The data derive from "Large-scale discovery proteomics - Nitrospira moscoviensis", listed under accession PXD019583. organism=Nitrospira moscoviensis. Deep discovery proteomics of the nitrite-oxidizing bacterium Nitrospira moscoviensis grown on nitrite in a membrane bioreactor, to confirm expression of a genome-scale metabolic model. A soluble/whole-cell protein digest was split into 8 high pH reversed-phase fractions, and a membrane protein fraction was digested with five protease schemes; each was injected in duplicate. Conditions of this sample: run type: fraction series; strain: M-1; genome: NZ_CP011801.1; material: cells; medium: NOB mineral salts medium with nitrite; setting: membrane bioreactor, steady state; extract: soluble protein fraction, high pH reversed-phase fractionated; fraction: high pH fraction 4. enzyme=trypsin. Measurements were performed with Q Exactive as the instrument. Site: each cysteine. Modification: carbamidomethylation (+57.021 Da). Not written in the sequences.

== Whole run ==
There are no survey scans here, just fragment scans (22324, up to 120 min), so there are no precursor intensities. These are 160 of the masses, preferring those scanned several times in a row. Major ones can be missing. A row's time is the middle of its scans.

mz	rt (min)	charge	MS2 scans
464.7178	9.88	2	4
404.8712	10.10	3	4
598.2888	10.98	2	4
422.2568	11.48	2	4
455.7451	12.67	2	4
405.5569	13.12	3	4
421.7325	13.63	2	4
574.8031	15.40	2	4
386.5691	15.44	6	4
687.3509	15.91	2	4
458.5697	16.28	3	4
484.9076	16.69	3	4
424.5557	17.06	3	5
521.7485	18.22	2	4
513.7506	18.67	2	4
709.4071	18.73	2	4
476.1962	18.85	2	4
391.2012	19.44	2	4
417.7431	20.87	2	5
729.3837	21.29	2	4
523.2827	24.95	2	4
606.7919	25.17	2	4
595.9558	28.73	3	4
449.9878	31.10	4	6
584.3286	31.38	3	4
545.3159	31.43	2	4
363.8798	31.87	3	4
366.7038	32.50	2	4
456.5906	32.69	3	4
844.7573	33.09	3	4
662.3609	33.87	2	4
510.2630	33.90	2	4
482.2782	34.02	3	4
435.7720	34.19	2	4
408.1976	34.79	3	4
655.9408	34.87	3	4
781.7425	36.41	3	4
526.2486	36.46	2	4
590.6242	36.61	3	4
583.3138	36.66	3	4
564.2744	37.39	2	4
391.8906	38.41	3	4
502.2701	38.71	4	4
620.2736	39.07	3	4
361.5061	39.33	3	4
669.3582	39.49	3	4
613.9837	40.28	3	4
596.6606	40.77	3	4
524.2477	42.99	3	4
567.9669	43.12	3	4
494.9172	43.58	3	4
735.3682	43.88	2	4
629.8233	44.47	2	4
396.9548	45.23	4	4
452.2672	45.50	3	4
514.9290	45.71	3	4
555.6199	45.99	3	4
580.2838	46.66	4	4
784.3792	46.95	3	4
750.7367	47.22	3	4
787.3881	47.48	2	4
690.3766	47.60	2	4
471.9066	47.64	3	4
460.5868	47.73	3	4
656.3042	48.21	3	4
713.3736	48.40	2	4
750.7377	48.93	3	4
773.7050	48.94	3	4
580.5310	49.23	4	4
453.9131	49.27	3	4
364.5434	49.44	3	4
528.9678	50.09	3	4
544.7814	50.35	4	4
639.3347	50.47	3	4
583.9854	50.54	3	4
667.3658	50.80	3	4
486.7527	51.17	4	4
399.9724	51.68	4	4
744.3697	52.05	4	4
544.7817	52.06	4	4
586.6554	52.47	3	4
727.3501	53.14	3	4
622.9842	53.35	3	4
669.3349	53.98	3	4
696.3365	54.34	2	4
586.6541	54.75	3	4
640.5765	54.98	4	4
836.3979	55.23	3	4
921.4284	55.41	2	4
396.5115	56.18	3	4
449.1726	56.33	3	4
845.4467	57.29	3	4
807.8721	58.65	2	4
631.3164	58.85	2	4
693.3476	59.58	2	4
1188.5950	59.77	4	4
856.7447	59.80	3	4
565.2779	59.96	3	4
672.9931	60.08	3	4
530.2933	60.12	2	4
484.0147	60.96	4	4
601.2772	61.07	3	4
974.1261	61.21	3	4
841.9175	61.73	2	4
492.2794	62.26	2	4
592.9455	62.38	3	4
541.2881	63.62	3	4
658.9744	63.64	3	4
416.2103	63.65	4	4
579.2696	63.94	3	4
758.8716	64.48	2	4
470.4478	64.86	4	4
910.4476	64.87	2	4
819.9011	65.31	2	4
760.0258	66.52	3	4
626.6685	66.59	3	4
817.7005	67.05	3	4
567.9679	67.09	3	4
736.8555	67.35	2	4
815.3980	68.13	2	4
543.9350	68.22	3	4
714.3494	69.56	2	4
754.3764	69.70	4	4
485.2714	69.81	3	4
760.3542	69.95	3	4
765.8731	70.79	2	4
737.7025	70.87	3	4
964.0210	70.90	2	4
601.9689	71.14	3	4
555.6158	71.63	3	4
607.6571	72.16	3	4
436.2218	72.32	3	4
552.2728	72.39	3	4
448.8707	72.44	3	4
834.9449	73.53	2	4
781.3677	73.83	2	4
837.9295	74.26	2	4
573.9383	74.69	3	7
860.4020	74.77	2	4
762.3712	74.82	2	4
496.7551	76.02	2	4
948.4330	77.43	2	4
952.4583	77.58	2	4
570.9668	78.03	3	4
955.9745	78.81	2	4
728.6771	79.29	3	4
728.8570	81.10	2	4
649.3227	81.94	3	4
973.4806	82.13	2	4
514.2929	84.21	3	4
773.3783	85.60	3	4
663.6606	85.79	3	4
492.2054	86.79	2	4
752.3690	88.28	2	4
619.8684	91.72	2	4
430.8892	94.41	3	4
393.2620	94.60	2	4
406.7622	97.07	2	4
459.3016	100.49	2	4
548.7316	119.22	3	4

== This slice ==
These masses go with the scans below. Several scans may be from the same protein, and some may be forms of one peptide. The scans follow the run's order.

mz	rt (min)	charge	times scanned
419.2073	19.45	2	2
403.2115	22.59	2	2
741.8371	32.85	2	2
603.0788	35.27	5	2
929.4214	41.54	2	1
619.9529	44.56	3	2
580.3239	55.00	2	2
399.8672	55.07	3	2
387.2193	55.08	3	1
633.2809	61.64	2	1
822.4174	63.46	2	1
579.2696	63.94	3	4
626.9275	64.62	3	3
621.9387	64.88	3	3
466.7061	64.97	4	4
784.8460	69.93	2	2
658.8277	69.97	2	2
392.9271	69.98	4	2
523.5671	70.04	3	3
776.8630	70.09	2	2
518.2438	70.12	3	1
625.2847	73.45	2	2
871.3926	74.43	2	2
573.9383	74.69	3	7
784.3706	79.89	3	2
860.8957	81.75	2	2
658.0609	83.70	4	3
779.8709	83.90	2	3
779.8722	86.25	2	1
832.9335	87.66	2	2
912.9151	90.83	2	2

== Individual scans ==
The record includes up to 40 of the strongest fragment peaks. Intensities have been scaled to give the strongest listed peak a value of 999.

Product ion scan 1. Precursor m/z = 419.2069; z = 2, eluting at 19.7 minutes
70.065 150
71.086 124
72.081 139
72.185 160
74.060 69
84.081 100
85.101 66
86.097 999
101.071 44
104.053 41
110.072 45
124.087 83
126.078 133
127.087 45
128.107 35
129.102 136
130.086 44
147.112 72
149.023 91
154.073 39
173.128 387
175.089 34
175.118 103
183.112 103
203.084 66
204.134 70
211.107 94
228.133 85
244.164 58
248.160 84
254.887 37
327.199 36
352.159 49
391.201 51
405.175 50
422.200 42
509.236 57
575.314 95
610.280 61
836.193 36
Leading candidate: LNTSW[Dioxidation]GK 0.90
Identified fragments:
- 147.112: y1
- 204.134: y2
- 422.200: y3
- 509.236: y4
- 610.280: y5
- 228.133: b2
- 129.102: y1-H2O
- 130.086: y1-NH3
- 405.175: y3-NH3
- 211.107: b2-NH3
- 74.060: imm(T)
- 84.081: imm(K-NH3)
- 86.097: imm(L/I)

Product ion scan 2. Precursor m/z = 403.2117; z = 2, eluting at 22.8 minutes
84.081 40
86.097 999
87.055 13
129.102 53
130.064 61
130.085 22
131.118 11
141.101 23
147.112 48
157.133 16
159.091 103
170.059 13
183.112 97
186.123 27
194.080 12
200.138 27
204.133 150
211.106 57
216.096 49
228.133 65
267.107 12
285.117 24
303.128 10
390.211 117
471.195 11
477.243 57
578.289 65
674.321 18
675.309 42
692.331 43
Against scan 1, the neutral mass is about 31.99 Da lighter. Shared peaks include that scan's b2, y1 and y2. Shifted by that mass: scan 1's y3 to 390.211, y4 to 477.243, y5 to 578.289.
Leading candidate: LNTSWGK 0.99
Identified fragments:
- 147.112: y1
- 204.133: y2
- 390.211: y3
- 477.243: y4
- 578.289: y5
- 692.331: y6
- 228.133: b2
- 129.102: y1-H2O
- 130.085: y1-NH3
- 186.123: y2-H2O
- 674.321: y6-H2O
- 675.309: y6-NH3
- 211.106: b2-NH3
- 200.138: a2
- 216.096: int(NT)
- 285.117: int(NTS-H2O)
- 303.128: int(NTS)
- 84.081: imm(K-NH3)
- 86.097: imm(L/I)
- 87.055: imm(N)
- 159.091: imm(W)

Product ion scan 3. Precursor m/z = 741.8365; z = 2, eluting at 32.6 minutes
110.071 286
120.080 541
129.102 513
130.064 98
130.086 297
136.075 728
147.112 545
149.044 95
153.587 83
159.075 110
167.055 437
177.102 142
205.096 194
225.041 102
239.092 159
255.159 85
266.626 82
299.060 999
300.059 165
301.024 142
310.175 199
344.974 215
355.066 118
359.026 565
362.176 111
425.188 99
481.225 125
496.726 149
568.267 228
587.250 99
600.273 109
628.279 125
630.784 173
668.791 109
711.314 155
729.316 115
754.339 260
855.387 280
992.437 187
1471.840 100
Leading candidate: no reliable match

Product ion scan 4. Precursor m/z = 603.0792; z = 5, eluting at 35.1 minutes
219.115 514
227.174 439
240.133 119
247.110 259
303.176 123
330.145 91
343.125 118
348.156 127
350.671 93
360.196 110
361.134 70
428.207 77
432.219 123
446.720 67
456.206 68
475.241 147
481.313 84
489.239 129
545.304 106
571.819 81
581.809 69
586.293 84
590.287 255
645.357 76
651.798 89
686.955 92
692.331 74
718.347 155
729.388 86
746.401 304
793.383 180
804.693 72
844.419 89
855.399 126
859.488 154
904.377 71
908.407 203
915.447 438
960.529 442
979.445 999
Leading candidate: DSGTIKPAAIHNGEGTCHYFHQTENAR 0.90
Identified fragments:
- 360.196: y3
- 489.239: y4
- 590.287: y5
- 718.347: y6
- 855.399: y7
- 428.207: y7²⁺
- 651.798: y10²⁺
- 361.134: b4
- 350.671: y6-H2O²⁺
- 343.125: b4-H2O
- 456.206: b5-H2O
Likely also present: M[Oxidation]VTITAVAEQK (2+, m/z 603.82): b2 247.110, b3 348.156, y6 645.357, y7 746.401, y8 859.488, y9 960.529

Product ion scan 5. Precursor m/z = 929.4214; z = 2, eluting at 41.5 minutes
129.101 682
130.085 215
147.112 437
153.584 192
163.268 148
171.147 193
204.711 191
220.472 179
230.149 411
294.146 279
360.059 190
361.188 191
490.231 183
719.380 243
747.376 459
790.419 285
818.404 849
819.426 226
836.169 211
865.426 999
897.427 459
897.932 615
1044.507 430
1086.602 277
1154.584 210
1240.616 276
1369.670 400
Leading candidate: LREQGYAPEM[Oxidation]IEMM[Oxidation]K 0.65; else LREQGYAPEMIEM[Oxidation]M[Oxidation]K 0.15; else LREQGYAPEM[Oxidation]IEM[Oxidation]MK 0.10
The doubt is over which residue is modified.
Identified fragments (top candidate):
- 147.112: y1
- 294.146: y2
- 747.376: b6
- 1044.507: b9
- 129.101: y1-H2O
- 130.085: y1-NH3
- 230.149: y2-CH4SO
- 361.188: y3-CH4SO
- 490.231: y4-CH4SO
- 1369.670: b12-CH4SO
- 719.380: a6
- 897.427: parent-CH4SO²⁺
- 897.932: parent-CH4SO²⁺ M+1

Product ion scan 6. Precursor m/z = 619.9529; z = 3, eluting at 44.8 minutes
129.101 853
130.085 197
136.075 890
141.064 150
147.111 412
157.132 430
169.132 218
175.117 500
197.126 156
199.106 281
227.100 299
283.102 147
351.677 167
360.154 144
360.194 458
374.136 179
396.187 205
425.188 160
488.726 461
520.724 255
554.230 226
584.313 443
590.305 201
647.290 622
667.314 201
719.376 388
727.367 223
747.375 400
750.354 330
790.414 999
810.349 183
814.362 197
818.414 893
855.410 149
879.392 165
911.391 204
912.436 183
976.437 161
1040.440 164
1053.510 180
Leading candidate: LREQGYAPEM[Oxidation]IEMM[Oxidation]K 0.50; else LREQGYAPEM[Oxidation]IEM[Oxidation]MK 0.50
The doubt is over which residue is modified.
Identified fragments (top candidate):
- 147.111: y1
- 425.188: y3
- 554.230: y4
- 667.314: y5
- 1040.440: y8
- 520.724: y8²⁺
- 584.313: b5
- 747.375: b6
- 818.414: b7
- 129.101: y1-H2O
- 130.085: y1-NH3
- 750.354: y6-CH4SO
- 879.392: y7-CH4SO
- 488.726: y8-CH4SO²⁺
- 719.376: a6
- 790.414: a7
- 374.136: int(PEM[Oxidation])
- 136.075: imm(Y)

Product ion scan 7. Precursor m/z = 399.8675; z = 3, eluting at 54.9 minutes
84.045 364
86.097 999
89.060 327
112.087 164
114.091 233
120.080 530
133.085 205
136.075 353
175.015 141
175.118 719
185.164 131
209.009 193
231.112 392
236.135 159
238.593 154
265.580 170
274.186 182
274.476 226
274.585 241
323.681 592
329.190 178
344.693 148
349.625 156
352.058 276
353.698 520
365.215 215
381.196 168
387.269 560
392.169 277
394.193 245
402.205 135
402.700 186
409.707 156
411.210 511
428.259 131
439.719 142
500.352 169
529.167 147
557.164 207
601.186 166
Leading candidate: QFTDAPILVR with a calcium ion in place of two protons (+37.947 Da) (unlocalised) 0.90
Identified fragments:
- 175.118: y1
- 274.186: y2
- 387.269: y3
- 500.352: y4
- 411.210: y7²⁺
- 274.476: y7³⁺
- 601.186: b5
- 402.205: y7-H2O²⁺
- 402.700: y7-NH3²⁺
- 394.193: parent-NH3³⁺
- 84.045: imm(Q-NH3)
- 86.097: imm(L/I)
- 112.087: imm(R-NH3)
- 120.080: imm(F)

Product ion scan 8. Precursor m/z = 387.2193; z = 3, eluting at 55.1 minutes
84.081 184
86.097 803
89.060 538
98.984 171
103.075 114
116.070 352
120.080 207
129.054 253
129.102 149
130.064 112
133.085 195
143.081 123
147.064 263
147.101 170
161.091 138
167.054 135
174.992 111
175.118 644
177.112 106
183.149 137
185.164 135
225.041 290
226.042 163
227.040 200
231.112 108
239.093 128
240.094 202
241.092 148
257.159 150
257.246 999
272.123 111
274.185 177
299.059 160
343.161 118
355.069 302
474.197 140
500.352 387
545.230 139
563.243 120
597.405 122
Relative to scan 7, this peptide measures about 37.94 Da lighter. The peaks in common include that scan's y1, y2 and y4. Moved by the same mass: that scan's b5 to 563.243.
Leading candidate: QFTDAPILVR 0.90
Identified fragments:
- 175.118: y1
- 274.185: y2
- 500.352: y4
- 597.405: y5
- 563.243: b5
- 257.159: y2-NH3
- 474.197: b4-H2O
- 545.230: b5-H2O
- 86.097: imm(L/I)
- 120.080: imm(F)

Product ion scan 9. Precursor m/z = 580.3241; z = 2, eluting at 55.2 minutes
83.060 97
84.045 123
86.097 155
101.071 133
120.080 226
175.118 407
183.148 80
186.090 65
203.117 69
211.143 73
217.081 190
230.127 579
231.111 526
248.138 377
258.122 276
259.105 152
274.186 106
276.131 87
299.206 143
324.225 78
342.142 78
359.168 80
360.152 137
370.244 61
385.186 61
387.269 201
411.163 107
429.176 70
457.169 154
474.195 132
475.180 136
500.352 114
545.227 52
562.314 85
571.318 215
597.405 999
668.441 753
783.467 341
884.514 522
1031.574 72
Same neutral mass as scan 8, in a different charge state and at about the same time. Shared peaks include that scan's y1, y2, y4 and y5.
Leading candidate: QFTDAPILVR 0.99
Identified fragments:
- 175.118: y1
- 274.186: y2
- 387.269: y3
- 500.352: y4
- 597.405: y5
- 299.206: y5²⁺
- 668.441: y6
- 783.467: y7
- 884.514: y8
- 1031.574: y9
- 276.131: b2
- 370.244: y3-NH3
- 258.122: b2-H2O
- 259.105: b2-NH3
- 359.168: b3-H2O
- 360.152: b3-NH3
- 474.195: b4-H2O
- 475.180: b4-NH3
- 545.227: b5-H2O
- 101.071: a1
- 248.138: a2
- 571.318: parent-H2O²⁺
- 183.148: int(PI-CO)
- 211.143: int(PI)
- 217.081: int(TD)
- 324.225: int(PIL)
- 84.045: imm(Q-NH3)
- 86.097: imm(L/I)
- 120.080: imm(F)

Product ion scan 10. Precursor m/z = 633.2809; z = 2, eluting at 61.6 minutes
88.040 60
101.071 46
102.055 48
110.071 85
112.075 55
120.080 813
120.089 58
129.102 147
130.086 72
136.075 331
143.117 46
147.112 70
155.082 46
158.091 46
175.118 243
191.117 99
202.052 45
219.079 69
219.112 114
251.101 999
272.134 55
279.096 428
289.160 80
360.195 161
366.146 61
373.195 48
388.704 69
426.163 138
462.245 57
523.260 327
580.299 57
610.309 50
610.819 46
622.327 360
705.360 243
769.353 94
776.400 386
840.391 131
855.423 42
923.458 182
Leading candidate: DYFAM[Oxidation]VYANR 0.99
Identified fragments:
- 175.118: y1
- 289.160: y2
- 360.195: y3
- 523.260: y4
- 622.327: y5
- 769.353: y6
- 840.391: y7
- 279.096: b2
- 426.163: b3
- 158.091: y1-NH3
- 272.134: y2-NH3
- 705.360: y6-CH4SO
- 776.400: y7-CH4SO
- 88.040: a1
- 251.101: a2
- 191.117: int(FA-CO)
- 219.079: int(AM[Oxidation])
- 219.112: int(FA)
- 366.146: int(FAM[Oxidation])
- 120.080: imm(F)
- 136.075: imm(Y)

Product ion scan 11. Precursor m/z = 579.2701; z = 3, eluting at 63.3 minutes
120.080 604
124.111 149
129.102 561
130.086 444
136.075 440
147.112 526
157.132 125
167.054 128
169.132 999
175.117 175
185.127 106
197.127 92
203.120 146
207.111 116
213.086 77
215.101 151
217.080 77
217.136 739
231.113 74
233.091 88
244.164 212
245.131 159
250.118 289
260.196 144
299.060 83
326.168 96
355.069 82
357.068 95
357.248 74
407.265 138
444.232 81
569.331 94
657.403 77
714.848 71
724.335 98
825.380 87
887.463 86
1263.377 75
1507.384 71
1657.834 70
Leading candidate: IMVDENM[Oxidation]HDIDFLK 0.90
Identified fragments:
- 147.112: y1
- 260.196: y2
- 407.265: y3
- 887.463: y7
- 444.232: y7²⁺
- 245.131: b2
- 129.102: y1-H2O
- 130.086: y1-NH3
- 217.136: a2
- 120.080: imm(F)

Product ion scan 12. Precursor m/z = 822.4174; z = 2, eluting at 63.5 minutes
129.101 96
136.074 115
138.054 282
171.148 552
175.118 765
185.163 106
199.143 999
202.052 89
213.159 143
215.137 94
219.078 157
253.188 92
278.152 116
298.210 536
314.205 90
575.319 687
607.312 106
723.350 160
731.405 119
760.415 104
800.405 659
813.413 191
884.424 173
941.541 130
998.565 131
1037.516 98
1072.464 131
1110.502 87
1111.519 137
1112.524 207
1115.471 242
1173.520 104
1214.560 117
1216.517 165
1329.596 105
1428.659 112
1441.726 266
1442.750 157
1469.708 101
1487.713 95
Leading candidate: VVVITPEYNPTAYR with a sodium ion in place of a proton (+21.982 Da); the site is not settled 0.40
Identified fragments:
- 175.118: y1
- 607.312: y5
- 884.424: y7
- 723.350: y12²⁺
- 199.143: b2
- 298.210: b3
- 760.415: b7
- 1037.516: b9
- 1469.708: b13
- 1115.471: y9-NH3
- 1216.517: y10-NH3
- 1329.596: y11-NH3
- 1428.659: y12-NH3
- 171.148: a2
- 1441.726: a13
- 813.413: parent-H2O²⁺
- 185.163: int(VI-CO)
- 213.159: int(VI)
- 215.137: int(IT)
- 314.205: int(VIT)
- 136.074: imm(Y)

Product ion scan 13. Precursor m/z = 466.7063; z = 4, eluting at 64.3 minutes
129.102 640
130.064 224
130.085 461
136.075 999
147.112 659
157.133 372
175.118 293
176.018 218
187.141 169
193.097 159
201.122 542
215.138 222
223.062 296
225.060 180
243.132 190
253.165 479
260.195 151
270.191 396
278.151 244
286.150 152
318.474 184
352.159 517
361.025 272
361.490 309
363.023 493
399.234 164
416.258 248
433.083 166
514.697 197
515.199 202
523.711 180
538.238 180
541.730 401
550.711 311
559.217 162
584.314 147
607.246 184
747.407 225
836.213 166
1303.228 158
Leading candidate: LREQGYAPEMIEMMK with a calcium ion in place of two protons (+37.947 Da) (unlocalised) 0.90
Identified fragments:
- 147.112: y1
- 278.151: y2
- 538.238: y4
- 523.711: y8²⁺
- 559.217: y9²⁺
- 270.191: b2
- 399.234: b3
- 584.314: b5
- 541.730: b9²⁺
- 607.246: b10²⁺
- 129.102: y1-H2O
- 130.085: y1-NH3
- 514.697: y8-H2O²⁺
- 515.199: y8-NH3²⁺
- 550.711: y9-NH3²⁺
- 253.165: b2-NH3
- 215.138: int(IE-CO)
- 243.132: int(IE)
- 286.150: int(RE)
- 136.075: imm(Y)

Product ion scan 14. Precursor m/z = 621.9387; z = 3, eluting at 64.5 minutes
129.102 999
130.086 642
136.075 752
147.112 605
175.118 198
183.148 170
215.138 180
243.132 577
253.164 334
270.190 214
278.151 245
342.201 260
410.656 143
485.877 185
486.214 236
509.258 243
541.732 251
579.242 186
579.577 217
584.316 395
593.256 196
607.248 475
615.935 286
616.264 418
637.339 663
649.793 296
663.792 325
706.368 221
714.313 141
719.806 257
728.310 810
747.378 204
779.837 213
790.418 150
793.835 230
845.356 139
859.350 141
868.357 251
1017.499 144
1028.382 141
Same neutral mass as scan 13, at another charge and at about the same time. Recurring here: that scan's b2, b5, b9²⁺, b10²⁺, y1 and y2.
Leading candidate: LREQGYAPEMIEMMK, carrying a calcium ion in place of two protons (+37.947 Da) at an undetermined site 0.90
Identified fragments:
- 147.112: y1
- 278.151: y2
- 270.190: b2
- 584.316: b5
- 747.378: b6
- 541.732: b9²⁺
- 607.248: b10²⁺
- 663.792: b11²⁺
- 728.310: b12²⁺
- 793.835: b13²⁺
- 859.350: b14²⁺
- 129.102: y1-H2O
- 130.086: y1-NH3
- 1028.382: y8-H2O
- 253.164: b2-NH3
- 719.806: b12-NH3²⁺
- 615.935: parent-H2O³⁺
- 616.264: parent-NH3³⁺
- 215.138: int(IE-CO)
- 243.132: int(IE)
- 136.075: imm(Y)

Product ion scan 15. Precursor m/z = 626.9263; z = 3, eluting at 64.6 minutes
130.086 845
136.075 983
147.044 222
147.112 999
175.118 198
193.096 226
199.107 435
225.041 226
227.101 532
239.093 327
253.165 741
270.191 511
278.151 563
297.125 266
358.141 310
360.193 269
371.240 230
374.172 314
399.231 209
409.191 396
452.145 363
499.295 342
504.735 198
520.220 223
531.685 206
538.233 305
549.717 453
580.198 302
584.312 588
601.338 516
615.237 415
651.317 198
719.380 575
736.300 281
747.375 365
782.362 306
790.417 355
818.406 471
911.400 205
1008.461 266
Relative to scan 13, this peptide measures about 14.96 Da heavier. The peaks in common include that scan's b2, y1, y2 and y4.
Leading candidate: LREQGYAPEMIEMMK with an iron(III) ion in place of three protons (+52.911 Da) (unlocalised) 0.90
Identified fragments:
- 147.112: y1
- 278.151: y2
- 409.191: y3
- 538.233: y4
- 651.317: y5
- 782.362: y6
- 911.400: y7
- 1008.461: y8
- 504.735: y8²⁺
- 270.191: b2
- 452.145: b3
- 580.198: b4
- 130.086: y1-NH3
- 520.220: y4-H2O
- 253.165: b2-NH3
- 199.107: int(PE-CO)
- 227.101: int(PE)
- 358.141: int(PEM)
- 374.172: int(EMI)
- 136.075: imm(Y)

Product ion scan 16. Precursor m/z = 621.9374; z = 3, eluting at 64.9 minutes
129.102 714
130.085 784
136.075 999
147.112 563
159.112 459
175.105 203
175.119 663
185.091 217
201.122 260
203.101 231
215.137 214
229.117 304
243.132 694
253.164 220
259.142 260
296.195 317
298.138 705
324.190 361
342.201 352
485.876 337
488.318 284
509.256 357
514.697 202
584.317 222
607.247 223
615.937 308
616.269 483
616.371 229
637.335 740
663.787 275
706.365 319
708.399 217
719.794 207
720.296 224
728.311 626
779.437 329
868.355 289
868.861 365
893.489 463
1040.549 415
Leading candidate: LREQGYAPEMIEMMK, carrying a calcium ion in place of two protons (+37.947 Da) at an undetermined site 0.40
Identified fragments:
- 147.112: y1
- 584.317: b5
- 607.247: b10²⁺
- 663.787: b11²⁺
- 728.311: b12²⁺
- 129.102: y1-H2O
- 130.085: y1-NH3
- 514.697: y8-H2O²⁺
- 253.164: b2-NH3
- 719.794: b12-NH3²⁺
- 615.937: parent-H2O³⁺
- 616.269: parent-NH3³⁺
- 136.075: imm(Y)
- 720.296: b12-NH3²⁺ M+1

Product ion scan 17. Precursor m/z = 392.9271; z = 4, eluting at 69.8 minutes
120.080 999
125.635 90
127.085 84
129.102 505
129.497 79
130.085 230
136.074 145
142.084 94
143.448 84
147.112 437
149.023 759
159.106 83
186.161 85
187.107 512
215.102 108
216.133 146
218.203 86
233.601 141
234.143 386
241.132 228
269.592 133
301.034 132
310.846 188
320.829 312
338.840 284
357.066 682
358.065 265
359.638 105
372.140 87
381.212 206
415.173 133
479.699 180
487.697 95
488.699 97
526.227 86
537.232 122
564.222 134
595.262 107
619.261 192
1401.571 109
Leading candidate: DVVADYKFPDFSK plus a calcium ion in place of two protons (+37.947 Da), site not determined 0.90
Identified fragments:
- 147.112: y1
- 234.143: y2
- 381.212: y3
- 215.102: b2
- 415.173: b7²⁺
- 537.232: b9²⁺
- 129.102: y1-H2O
- 130.085: y1-NH3
- 216.133: y2-H2O
- 619.261: y10-H2O²⁺
- 479.699: b8-H2O²⁺
- 187.107: a2
- 120.080: imm(F)
- 136.074: imm(Y)

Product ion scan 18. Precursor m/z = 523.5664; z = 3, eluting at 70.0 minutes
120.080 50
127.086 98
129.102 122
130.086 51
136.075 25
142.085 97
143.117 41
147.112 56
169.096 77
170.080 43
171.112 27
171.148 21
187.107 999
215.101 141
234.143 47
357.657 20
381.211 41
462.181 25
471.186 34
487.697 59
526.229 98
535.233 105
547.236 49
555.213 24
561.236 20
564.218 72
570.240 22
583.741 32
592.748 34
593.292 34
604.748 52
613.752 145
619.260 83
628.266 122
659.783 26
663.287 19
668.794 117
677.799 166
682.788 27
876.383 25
Leading candidate: no confident match

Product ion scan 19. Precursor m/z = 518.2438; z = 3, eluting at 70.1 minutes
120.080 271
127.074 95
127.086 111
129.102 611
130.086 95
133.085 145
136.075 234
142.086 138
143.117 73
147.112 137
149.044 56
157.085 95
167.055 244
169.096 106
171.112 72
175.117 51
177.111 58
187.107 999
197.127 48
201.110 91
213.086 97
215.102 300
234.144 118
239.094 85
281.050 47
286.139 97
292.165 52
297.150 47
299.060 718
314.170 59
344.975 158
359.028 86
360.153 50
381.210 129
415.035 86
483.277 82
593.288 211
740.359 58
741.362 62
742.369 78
Against scan 17, this peptide measures about 15.97 Da lighter. Shared peaks include that scan's b2, y1, y2 and y3.
Leading candidate: DVVADYKFPDFSK with a sodium ion in place of a proton (+21.982 Da); the site is not settled 0.90
Identified fragments:
- 147.112: y1
- 234.144: y2
- 381.210: y3
- 593.288: y5
- 297.150: y5²⁺
- 740.359: y6
- 215.102: b2
- 314.170: b3
- 129.102: y1-H2O
- 130.086: y1-NH3
- 187.107: a2
- 143.117: int(VA-CO)
- 171.112: int(VA)
- 213.086: int(PD)
- 292.165: int(YK)
- 360.153: int(FPD)
- 120.080: imm(F)
- 136.075: imm(Y)

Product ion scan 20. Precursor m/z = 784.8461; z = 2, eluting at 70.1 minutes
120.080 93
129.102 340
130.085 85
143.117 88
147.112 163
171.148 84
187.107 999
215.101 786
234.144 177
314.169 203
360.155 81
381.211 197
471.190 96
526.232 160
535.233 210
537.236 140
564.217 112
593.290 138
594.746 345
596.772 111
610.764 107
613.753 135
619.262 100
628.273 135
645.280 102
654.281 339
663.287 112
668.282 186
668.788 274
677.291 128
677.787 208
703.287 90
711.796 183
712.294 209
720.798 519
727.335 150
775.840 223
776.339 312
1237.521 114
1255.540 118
Same neutral mass and time as scan 17, whose b2, b9²⁺, y2 and y3 are here too. So it is probably the same peptide, though this scan can't settle it alone.
Leading candidate: no confident match

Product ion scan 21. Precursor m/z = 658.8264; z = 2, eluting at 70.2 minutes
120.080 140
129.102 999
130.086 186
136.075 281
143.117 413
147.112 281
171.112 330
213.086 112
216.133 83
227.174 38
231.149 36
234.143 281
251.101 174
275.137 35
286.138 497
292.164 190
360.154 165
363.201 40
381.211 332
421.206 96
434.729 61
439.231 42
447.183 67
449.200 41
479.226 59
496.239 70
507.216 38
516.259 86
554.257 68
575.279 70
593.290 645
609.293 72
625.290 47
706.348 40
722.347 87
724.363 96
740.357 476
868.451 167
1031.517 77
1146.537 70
Against scan 19, this peptide measures about 236.07 Da lighter. Recurring here: that scan's y1, y2, y3, y5 and y6.
Leading candidate: VADYKFPDFSK 0.99
Identified fragments:
- 147.112: y1
- 234.143: y2
- 381.211: y3
- 496.239: y4
- 593.290: y5
- 740.357: y6
- 868.451: y7
- 434.729: y7²⁺
- 1031.517: y8
- 516.259: y8²⁺
- 1146.537: y9
- 609.293: y10²⁺
- 171.112: b2
- 286.138: b3
- 449.200: b4
- 724.363: b6
- 129.102: y1-H2O
- 130.086: y1-NH3
- 216.133: y2-H2O
- 363.201: y3-H2O
- 575.279: y5-H2O
- 722.347: y6-H2O
- 706.348: b6-H2O
- 143.117: a2
- 421.206: a4
- 213.086: int(PD)
- 292.164: int(YK)
- 360.154: int(FPD)
- 439.231: int(YKF)
- 447.183: int(PDFS)
- 554.257: int(DYKF)
- 120.080: imm(F)
- 136.075: imm(Y)

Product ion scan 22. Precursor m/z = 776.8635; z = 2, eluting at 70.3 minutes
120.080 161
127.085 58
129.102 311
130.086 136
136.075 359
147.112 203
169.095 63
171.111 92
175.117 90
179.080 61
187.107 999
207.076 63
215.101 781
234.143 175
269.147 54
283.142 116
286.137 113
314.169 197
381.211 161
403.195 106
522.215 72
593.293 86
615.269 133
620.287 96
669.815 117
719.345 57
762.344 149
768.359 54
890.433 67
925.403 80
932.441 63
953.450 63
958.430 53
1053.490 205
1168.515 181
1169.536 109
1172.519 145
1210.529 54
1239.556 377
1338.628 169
The same neutral mass as scan 19, at another charge and at about the same time. A modification may sit on another residue here, which would move the fragments between the two sites. Recurring here: scan 19's b2, b3, y1, y2 and y3.
Leading candidate: DVVADYKFPDFSK, carrying a sodium ion in place of a proton (+21.982 Da) at an undetermined site 0.90
Identified fragments:
- 147.112: y1
- 234.143: y2
- 381.211: y3
- 615.269: y5
- 762.344: y6
- 890.433: y7
- 1053.490: y8
- 1168.515: y9
- 1239.556: y10
- 620.287: y10²⁺
- 1338.628: y11
- 669.815: y11²⁺
- 719.345: y12²⁺
- 215.101: b2
- 314.169: b3
- 1172.519: b10
- 129.102: y1-H2O
- 130.086: y1-NH3
- 187.107: a2
- 768.359: parent-NH3²⁺
- 171.111: int(VA)
- 286.137: int(VAD)
- 120.080: imm(F)
- 136.075: imm(Y)

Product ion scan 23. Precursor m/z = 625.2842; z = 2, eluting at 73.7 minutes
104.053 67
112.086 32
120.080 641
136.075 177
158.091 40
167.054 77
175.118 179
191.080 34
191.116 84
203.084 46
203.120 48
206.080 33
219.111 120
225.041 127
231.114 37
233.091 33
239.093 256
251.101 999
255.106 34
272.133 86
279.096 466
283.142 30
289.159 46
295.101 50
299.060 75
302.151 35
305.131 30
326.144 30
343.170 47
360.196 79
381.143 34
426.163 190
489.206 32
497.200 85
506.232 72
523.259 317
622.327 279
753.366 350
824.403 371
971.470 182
Compared with scan 10, this peptide measures about 15.99 Da lighter. Shared peaks include that scan's b2, b3, y1, y2, y3, y4 and y5. Shifted by that mass: scan 10's y6 to 753.366, y7 to 824.403.
Leading candidate: DYFAMVYANR 0.99
Identified fragments:
- 175.118: y1
- 289.159: y2
- 360.196: y3
- 523.259: y4
- 622.327: y5
- 753.366: y6
- 824.403: y7
- 971.470: y8
- 279.096: b2
- 426.163: b3
- 497.200: b4
- 158.091: y1-NH3
- 272.133: y2-NH3
- 343.170: y3-NH3
- 506.232: y4-NH3
- 251.101: a2
- 191.116: int(FA-CO)
- 203.084: int(AM)
- 203.120: int(MV-CO)
- 219.111: int(FA)
- 231.114: int(MV)
- 302.151: int(AMV)
- 104.053: imm(M)
- 112.086: imm(R-NH3)
- 120.080: imm(F)
- 136.075: imm(Y)

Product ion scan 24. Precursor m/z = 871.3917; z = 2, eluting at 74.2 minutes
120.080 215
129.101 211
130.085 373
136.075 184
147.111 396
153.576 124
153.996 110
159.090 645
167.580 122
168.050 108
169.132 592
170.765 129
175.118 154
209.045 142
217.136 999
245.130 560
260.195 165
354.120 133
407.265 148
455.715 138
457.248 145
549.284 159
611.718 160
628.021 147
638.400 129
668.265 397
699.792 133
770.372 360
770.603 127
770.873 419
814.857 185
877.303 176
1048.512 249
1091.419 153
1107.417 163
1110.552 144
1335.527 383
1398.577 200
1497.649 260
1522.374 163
Relative to scan 11, this peptide measures about 5.98 Da heavier. The peaks in common include scan 11's b2, y1, y2 and y3.
Leading candidate: IMVDENMHDIDFLK, carrying a sodium ion in place of a proton (+21.982 Da) at an undetermined site 0.90
Identified fragments:
- 147.111: y1
- 260.195: y2
- 407.265: y3
- 1398.577: y11
- 699.792: y11²⁺
- 1497.649: y12
- 814.857: y13²⁺
- 245.130: b2
- 1107.417: b9
- 1335.527: b11
- 668.265: b11²⁺
- 129.101: y1-H2O
- 130.085: y1-NH3
- 217.136: a2
- 120.080: imm(F)

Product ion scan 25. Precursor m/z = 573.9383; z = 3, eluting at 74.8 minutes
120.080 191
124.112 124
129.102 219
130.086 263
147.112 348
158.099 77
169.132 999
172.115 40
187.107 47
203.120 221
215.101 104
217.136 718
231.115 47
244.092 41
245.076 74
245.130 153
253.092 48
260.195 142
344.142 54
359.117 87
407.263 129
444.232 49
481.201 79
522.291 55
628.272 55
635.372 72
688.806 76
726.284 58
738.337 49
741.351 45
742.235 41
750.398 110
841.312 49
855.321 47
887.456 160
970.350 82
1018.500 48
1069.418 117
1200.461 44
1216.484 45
Against scan 11, the neutral mass is about 16.00 Da lighter. Recurring here: that scan's b2, y1, y2, y3, y7 and y7²⁺.
Leading candidate: IMVDENMHDIDFLK 0.99
Identified fragments:
- 147.112: y1
- 260.195: y2
- 407.263: y3
- 522.291: y4
- 635.372: y5
- 750.398: y6
- 887.456: y7
- 444.232: y7²⁺
- 1018.500: y8
- 688.806: y11²⁺
- 738.337: y12²⁺
- 245.130: b2
- 129.102: y1-H2O
- 130.086: y1-NH3
- 217.136: a2
- 187.107: int(VD-CO)
- 203.120: int(MV-CO)
- 215.101: int(VD)
- 231.115: int(MV)
- 244.092: int(EN)
- 245.076: int(DE)
- 253.092: int(HD)
- 344.142: int(VDE)
- 359.117: int(DEN)
- 481.201: int(HDID)
- 120.080: imm(F)

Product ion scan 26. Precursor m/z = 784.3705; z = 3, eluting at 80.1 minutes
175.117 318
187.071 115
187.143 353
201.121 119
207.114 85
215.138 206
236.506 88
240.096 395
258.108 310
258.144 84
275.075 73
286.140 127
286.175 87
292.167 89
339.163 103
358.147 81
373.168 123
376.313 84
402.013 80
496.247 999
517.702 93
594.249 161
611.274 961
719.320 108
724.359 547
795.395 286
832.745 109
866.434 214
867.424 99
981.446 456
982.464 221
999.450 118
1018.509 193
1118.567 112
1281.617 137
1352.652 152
Leading candidate: EQVGWHYVNSGIDAALN[Deamidated]GTYR 0.90
Identified fragments:
- 175.117: y1
- 496.247: y4
- 611.274: y5
- 724.359: y6
- 795.395: y7
- 866.434: y8
- 981.446: y9
- 1352.652: y13
- 258.108: b2
- 999.450: b8
- 594.249: y5-NH3
- 867.424: y16-H2O²⁺
- 240.096: b2-H2O
- 339.163: b3-H2O
- 719.320: b6-H2O
- 187.071: int(DA)
- 258.144: int(SGI)
- 286.140: int(GID)
- 373.168: int(SGID)

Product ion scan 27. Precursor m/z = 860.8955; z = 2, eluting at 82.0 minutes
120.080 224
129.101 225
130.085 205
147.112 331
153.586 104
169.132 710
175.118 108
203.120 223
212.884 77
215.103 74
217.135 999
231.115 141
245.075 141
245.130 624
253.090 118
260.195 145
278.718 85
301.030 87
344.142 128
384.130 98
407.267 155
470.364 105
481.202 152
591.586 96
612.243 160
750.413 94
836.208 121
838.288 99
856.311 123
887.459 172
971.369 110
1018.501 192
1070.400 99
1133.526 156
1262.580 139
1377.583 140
Relative to scan 25, the neutral mass is about 0.98 Da heavier. The peaks in common include scan 25's b2, y1, y2, y3, y6, y7 and y8.
Leading candidate: IMVDEN[Deamidated]MHDIDFLK 0.99
Identified fragments:
- 147.112: y1
- 260.195: y2
- 407.267: y3
- 750.413: y6
- 887.459: y7
- 1018.501: y8
- 1133.526: y9
- 1262.580: y10
- 1377.583: y11
- 245.130: b2
- 129.101: y1-H2O
- 130.085: y1-NH3
- 217.135: a2
- 203.120: int(MV-CO)
- 215.103: int(VD)
- 231.115: int(MV)
- 245.075: int(DE)
- 253.090: int(HD)
- 344.142: int(VDE)
- 384.130: int(N[Deamidated]MH)
- 481.202: int(HDID)
- 120.080: imm(F)

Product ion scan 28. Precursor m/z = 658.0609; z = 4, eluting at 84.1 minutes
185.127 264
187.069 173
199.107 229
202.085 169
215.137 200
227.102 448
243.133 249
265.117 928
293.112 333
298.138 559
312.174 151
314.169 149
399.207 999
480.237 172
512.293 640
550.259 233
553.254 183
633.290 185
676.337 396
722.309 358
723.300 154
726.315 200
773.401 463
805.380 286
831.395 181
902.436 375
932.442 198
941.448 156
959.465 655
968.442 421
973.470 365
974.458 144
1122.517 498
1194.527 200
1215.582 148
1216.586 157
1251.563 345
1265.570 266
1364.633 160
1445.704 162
Leading candidate: YENYRIEPEAIEYGENFISHR 0.99
Identified fragments:
- 312.174: y2
- 399.207: y3
- 512.293: y4
- 773.401: y6
- 902.436: y7
- 959.465: y8
- 480.237: y8²⁺
- 1122.517: y9
- 1251.563: y10
- 1364.633: y11
- 831.395: y14²⁺
- 293.112: b2
- 726.315: b5
- 968.442: b7
- 1194.527: b9
- 1265.570: b10
- 633.290: b10²⁺
- 941.448: y8-H2O
- 553.254: y9-NH3²⁺
- 265.117: a2
- 185.127: int(AI)
- 187.069: int(GE)
- 199.107: int(EP-CO)
- 215.137: int(IE-CO)
- 227.102: int(EP)
- 243.133: int(IE)
- 298.138: int(PEA)
- 314.169: int(EAI)

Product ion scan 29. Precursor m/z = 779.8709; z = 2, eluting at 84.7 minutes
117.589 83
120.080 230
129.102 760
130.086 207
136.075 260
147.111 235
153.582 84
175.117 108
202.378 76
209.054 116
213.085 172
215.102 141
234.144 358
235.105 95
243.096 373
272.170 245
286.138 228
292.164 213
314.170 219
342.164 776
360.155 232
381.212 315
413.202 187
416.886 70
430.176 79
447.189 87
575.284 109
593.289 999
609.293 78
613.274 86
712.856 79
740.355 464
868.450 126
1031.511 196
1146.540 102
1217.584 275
Against scan 22, the neutral mass is about 6.01 Da heavier. Shared peaks include scan 22's y1, y2 and y3.
Leading candidate: [Formyl]-DVVADYKFPDFSK 0.90
Identified fragments:
- 147.111: y1
- 234.144: y2
- 381.212: y3
- 593.289: y5
- 740.355: y6
- 868.450: y7
- 1031.511: y8
- 1146.540: y9
- 1217.584: y10
- 609.293: y10²⁺
- 243.096: b2
- 342.164: b3
- 413.202: b4
- 129.102: y1-H2O
- 130.086: y1-NH3
- 575.284: y5-H2O
- 215.102: a2
- 314.170: a3
- 213.085: int(PD)
- 235.105: int(FS)
- 286.138: int(VAD)
- 292.164: int(YK)
- 360.155: int(FPD)
- 120.080: imm(F)
- 136.075: imm(Y)

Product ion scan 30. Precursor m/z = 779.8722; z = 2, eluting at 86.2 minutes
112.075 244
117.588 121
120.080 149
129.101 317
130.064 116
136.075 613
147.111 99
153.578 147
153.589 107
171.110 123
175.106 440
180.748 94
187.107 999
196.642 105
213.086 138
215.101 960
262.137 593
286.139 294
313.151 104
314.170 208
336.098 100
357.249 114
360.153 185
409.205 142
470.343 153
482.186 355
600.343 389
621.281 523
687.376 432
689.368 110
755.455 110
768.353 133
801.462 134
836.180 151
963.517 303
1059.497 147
Compared with scan 22, this peptide measures about 6.02 Da heavier. Recurring here: that scan's b2, b3 and y1. Moved by the same mass: scan 22's y5 to 621.281, y6 to 768.353, y8 to 1059.497.
Leading candidate: DVVADYKFPDFS[Formyl]K 0.65; else DVVADYKFPDFSK[Formyl] 0.25
The doubt is over which residue is modified.
Identified fragments (top candidate):
- 147.111: y1
- 262.137: y2
- 409.205: y3
- 621.281: y5
- 768.353: y6
- 1059.497: y8
- 215.101: b2
- 314.170: b3
- 129.101: y1-H2O
- 187.107: a2
- 171.110: int(VA)
- 213.086: int(PD)
- 286.139: int(VAD)
- 360.153: int(FPD)
- 120.080: imm(F)
- 136.075: imm(Y)

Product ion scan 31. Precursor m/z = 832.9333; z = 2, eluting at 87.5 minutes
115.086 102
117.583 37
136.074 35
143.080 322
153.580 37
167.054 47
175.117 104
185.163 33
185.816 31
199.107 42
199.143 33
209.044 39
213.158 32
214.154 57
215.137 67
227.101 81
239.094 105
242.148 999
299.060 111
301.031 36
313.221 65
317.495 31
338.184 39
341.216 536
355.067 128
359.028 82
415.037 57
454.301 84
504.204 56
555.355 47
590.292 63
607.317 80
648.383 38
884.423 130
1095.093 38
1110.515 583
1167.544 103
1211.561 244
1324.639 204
Leading candidate: [Carbamyl]-VVVITPEYNPTAYR 0.90
Identified fragments:
- 175.117: y1
- 338.184: y2
- 607.317: y5
- 884.423: y7
- 1110.515: y9
- 1211.561: y10
- 1324.639: y11
- 143.080: b1
- 242.148: b2
- 341.216: b3
- 454.301: b4
- 590.292: y5-NH3
- 115.086: a1
- 214.154: a2
- 313.221: a3
- 185.163: int(VI-CO)
- 199.107: int(TP)
- 199.143: int(VV)
- 213.158: int(VI)
- 215.137: int(IT)
- 227.101: int(PE)
- 504.204: int(PEYN)
- 136.074: imm(Y)

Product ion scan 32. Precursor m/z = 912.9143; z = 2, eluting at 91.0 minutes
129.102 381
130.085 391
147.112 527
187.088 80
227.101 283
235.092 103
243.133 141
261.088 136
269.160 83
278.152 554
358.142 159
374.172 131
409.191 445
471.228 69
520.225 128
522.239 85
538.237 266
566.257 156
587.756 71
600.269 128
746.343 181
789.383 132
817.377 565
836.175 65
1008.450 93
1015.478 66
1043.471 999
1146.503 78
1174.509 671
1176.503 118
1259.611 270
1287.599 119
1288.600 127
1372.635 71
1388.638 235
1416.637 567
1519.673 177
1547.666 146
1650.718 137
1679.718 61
Leading candidate: LREQ[Ammonia-loss]GYAP[Oxidation]EMIEMMK 0.30; else LREQ[Ammonia-loss]GYAPEM[Oxidation]IEMMK 0.05
The doubt is over which residue is modified.
Identified fragments (top candidate):
- 147.112: y1
- 278.152: y2
- 409.191: y3
- 538.237: y4
- 1043.471: b9
- 522.239: b9²⁺
- 1174.509: b10
- 587.756: b10²⁺
- 1287.599: b11
- 1416.637: b12
- 1547.666: b13
- 129.102: y1-H2O
- 130.085: y1-NH3
- 520.225: y4-H2O
- 1015.478: a9
- 1388.638: a12
- 1519.673: a13
- 243.133: int(IE)
- 261.088: int(EM)
- 374.172: int(EMI)
- 1288.600: b11 M+1

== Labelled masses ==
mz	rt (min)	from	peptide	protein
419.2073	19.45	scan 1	LNTSW[Dioxidation]GK	Putative Nitrite oxidoreductase, alpha subunit (A0A0K2GJY5)
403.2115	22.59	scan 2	LNTSWGK	Putative Nitrite oxidoreductase, alpha subunit (A0A0K2GJY5)
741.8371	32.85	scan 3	not assigned	-
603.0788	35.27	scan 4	DSGTIKPAAIHNGEGTCHYFHQTENAR	Putative Nitrite oxidoreductase, alpha subunit (A0A0K2GJY5)
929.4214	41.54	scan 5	LREQGYAPEM[Oxidation]IEMM[Oxidation]K (site uncertain)	Putative Nitrite oxidoreductase, alpha subunit (A0A0K2GJY5)
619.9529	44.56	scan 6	LREQGYAPEM[Oxidation]IEMM[Oxidation]K (site uncertain)	Putative Nitrite oxidoreductase, alpha subunit (A0A0K2GJY5)
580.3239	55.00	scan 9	QFTDAPILVR	Putative Nitrite oxidoreductase, alpha subunit (A0A0K2GJY5)
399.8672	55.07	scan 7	QFTDAPILVR with a calcium ion in place of two protons (+37.947 Da) (unlocalised)	Putative Nitrite oxidoreductase, alpha subunit (A0A0K2GJY5)
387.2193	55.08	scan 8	QFTDAPILVR	Putative Nitrite oxidoreductase, alpha subunit (A0A0K2GJY5)
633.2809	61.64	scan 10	DYFAM[Oxidation]VYANR	Putative Nitrite oxidoreductase, alpha subunit (A0A0K2GJY5)
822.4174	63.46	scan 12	VVVITPEYNPTAYR plus a sodium ion in place of a proton (+21.982 Da), site not determined (only a guess)	Putative Nitrite oxidoreductase, alpha subunit (A0A0K2GJY5), if the peptide is right
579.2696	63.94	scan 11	IMVDENM[Oxidation]HDIDFLK	Putative Nitrite oxidoreductase, alpha subunit (A0A0K2GJY5)
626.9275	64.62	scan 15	LREQGYAPEMIEMMK, carrying an iron(III) ion in place of three protons (+52.911 Da) at an undetermined site	Putative Nitrite oxidoreductase, alpha subunit (A0A0K2GJY5)
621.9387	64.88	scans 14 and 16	LREQGYAPEMIEMMK, carrying a calcium ion in place of two protons (+37.947 Da) at an undetermined site	Putative Nitrite oxidoreductase, alpha subunit (A0A0K2GJY5)
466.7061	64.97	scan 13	LREQGYAPEMIEMMK and a calcium ion in place of two protons (+37.947 Da), position not fixed by the fragments	Putative Nitrite oxidoreductase, alpha subunit (A0A0K2GJY5)
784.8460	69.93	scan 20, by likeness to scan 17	DVVADYKFPDFSK with a calcium ion in place of two protons (+37.947 Da) (unlocalised)	Putative Nitrite oxidoreductase, alpha subunit (A0A0K2GJY5)
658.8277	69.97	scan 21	VADYKFPDFSK	Putative Nitrite oxidoreductase, alpha subunit (A0A0K2GJY5)
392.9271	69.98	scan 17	DVVADYKFPDFSK plus a calcium ion in place of two protons (+37.947 Da), site not determined	Putative Nitrite oxidoreductase, alpha subunit (A0A0K2GJY5)
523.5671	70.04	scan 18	not assigned	-
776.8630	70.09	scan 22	DVVADYKFPDFSK and a sodium ion in place of a proton (+21.982 Da), position not fixed by the fragments	Putative Nitrite oxidoreductase, alpha subunit (A0A0K2GJY5)
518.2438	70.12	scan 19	DVVADYKFPDFSK and a sodium ion in place of a proton (+21.982 Da), position not fixed by the fragments	Putative Nitrite oxidoreductase, alpha subunit (A0A0K2GJY5)
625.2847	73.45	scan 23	DYFAMVYANR	Putative Nitrite oxidoreductase, alpha subunit (A0A0K2GJY5)
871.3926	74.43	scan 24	IMVDENMHDIDFLK with a sodium ion in place of a proton (+21.982 Da); the site is not settled	Putative Nitrite oxidoreductase, alpha subunit (A0A0K2GJY5)
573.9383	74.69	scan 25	IMVDENMHDIDFLK	Putative Nitrite oxidoreductase, alpha subunit (A0A0K2GJY5)
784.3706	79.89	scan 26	EQVGWHYVNSGIDAALN[Deamidated]GTYR	Putative Nitrite oxidoreductase, alpha subunit (A0A0K2GJY5)
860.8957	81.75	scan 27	IMVDEN[Deamidated]MHDIDFLK	Putative Nitrite oxidoreductase, alpha subunit (A0A0K2GJY5)
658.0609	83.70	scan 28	YENYRIEPEAIEYGENFISHR	Putative Nitrite oxidoreductase, alpha subunit (A0A0K2GJY5)
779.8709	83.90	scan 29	[Formyl]-DVVADYKFPDFSK	Putative Nitrite oxidoreductase, alpha subunit (A0A0K2GJY5)
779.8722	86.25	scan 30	DVVADYKFPDFS[Formyl]K (site uncertain)	Putative Nitrite oxidoreductase, alpha subunit (A0A0K2GJY5)
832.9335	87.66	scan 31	[Carbamyl]-VVVITPEYNPTAYR	Putative Nitrite oxidoreductase, alpha subunit (A0A0K2GJY5)
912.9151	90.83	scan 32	LREQ[Ammonia-loss]GYAP[Oxidation]EMIEMMK (only a guess)	Putative Nitrite oxidoreductase, alpha subunit (A0A0K2GJY5), if the peptide is right

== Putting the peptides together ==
- Scans 1, 2, 4, 5, 6, 7, 8, 9, 10, 11, 13, 14, 15, 17, 19, 21, 22, 23, 24, 25, 26, 27, 28, 29, 30 and 31: 11 peptides of Putative Nitrite oxidoreductase, alpha subunit (NITMOv2_4538, A0A0K2GJY5). These scans cover residues 201-215, 302-308, 331-344, 366-389, 400-412, 448-468, 515-541, 756-765 and 824-844 of its 1145 residues. Scans 12, 16 and 32 may belong here too.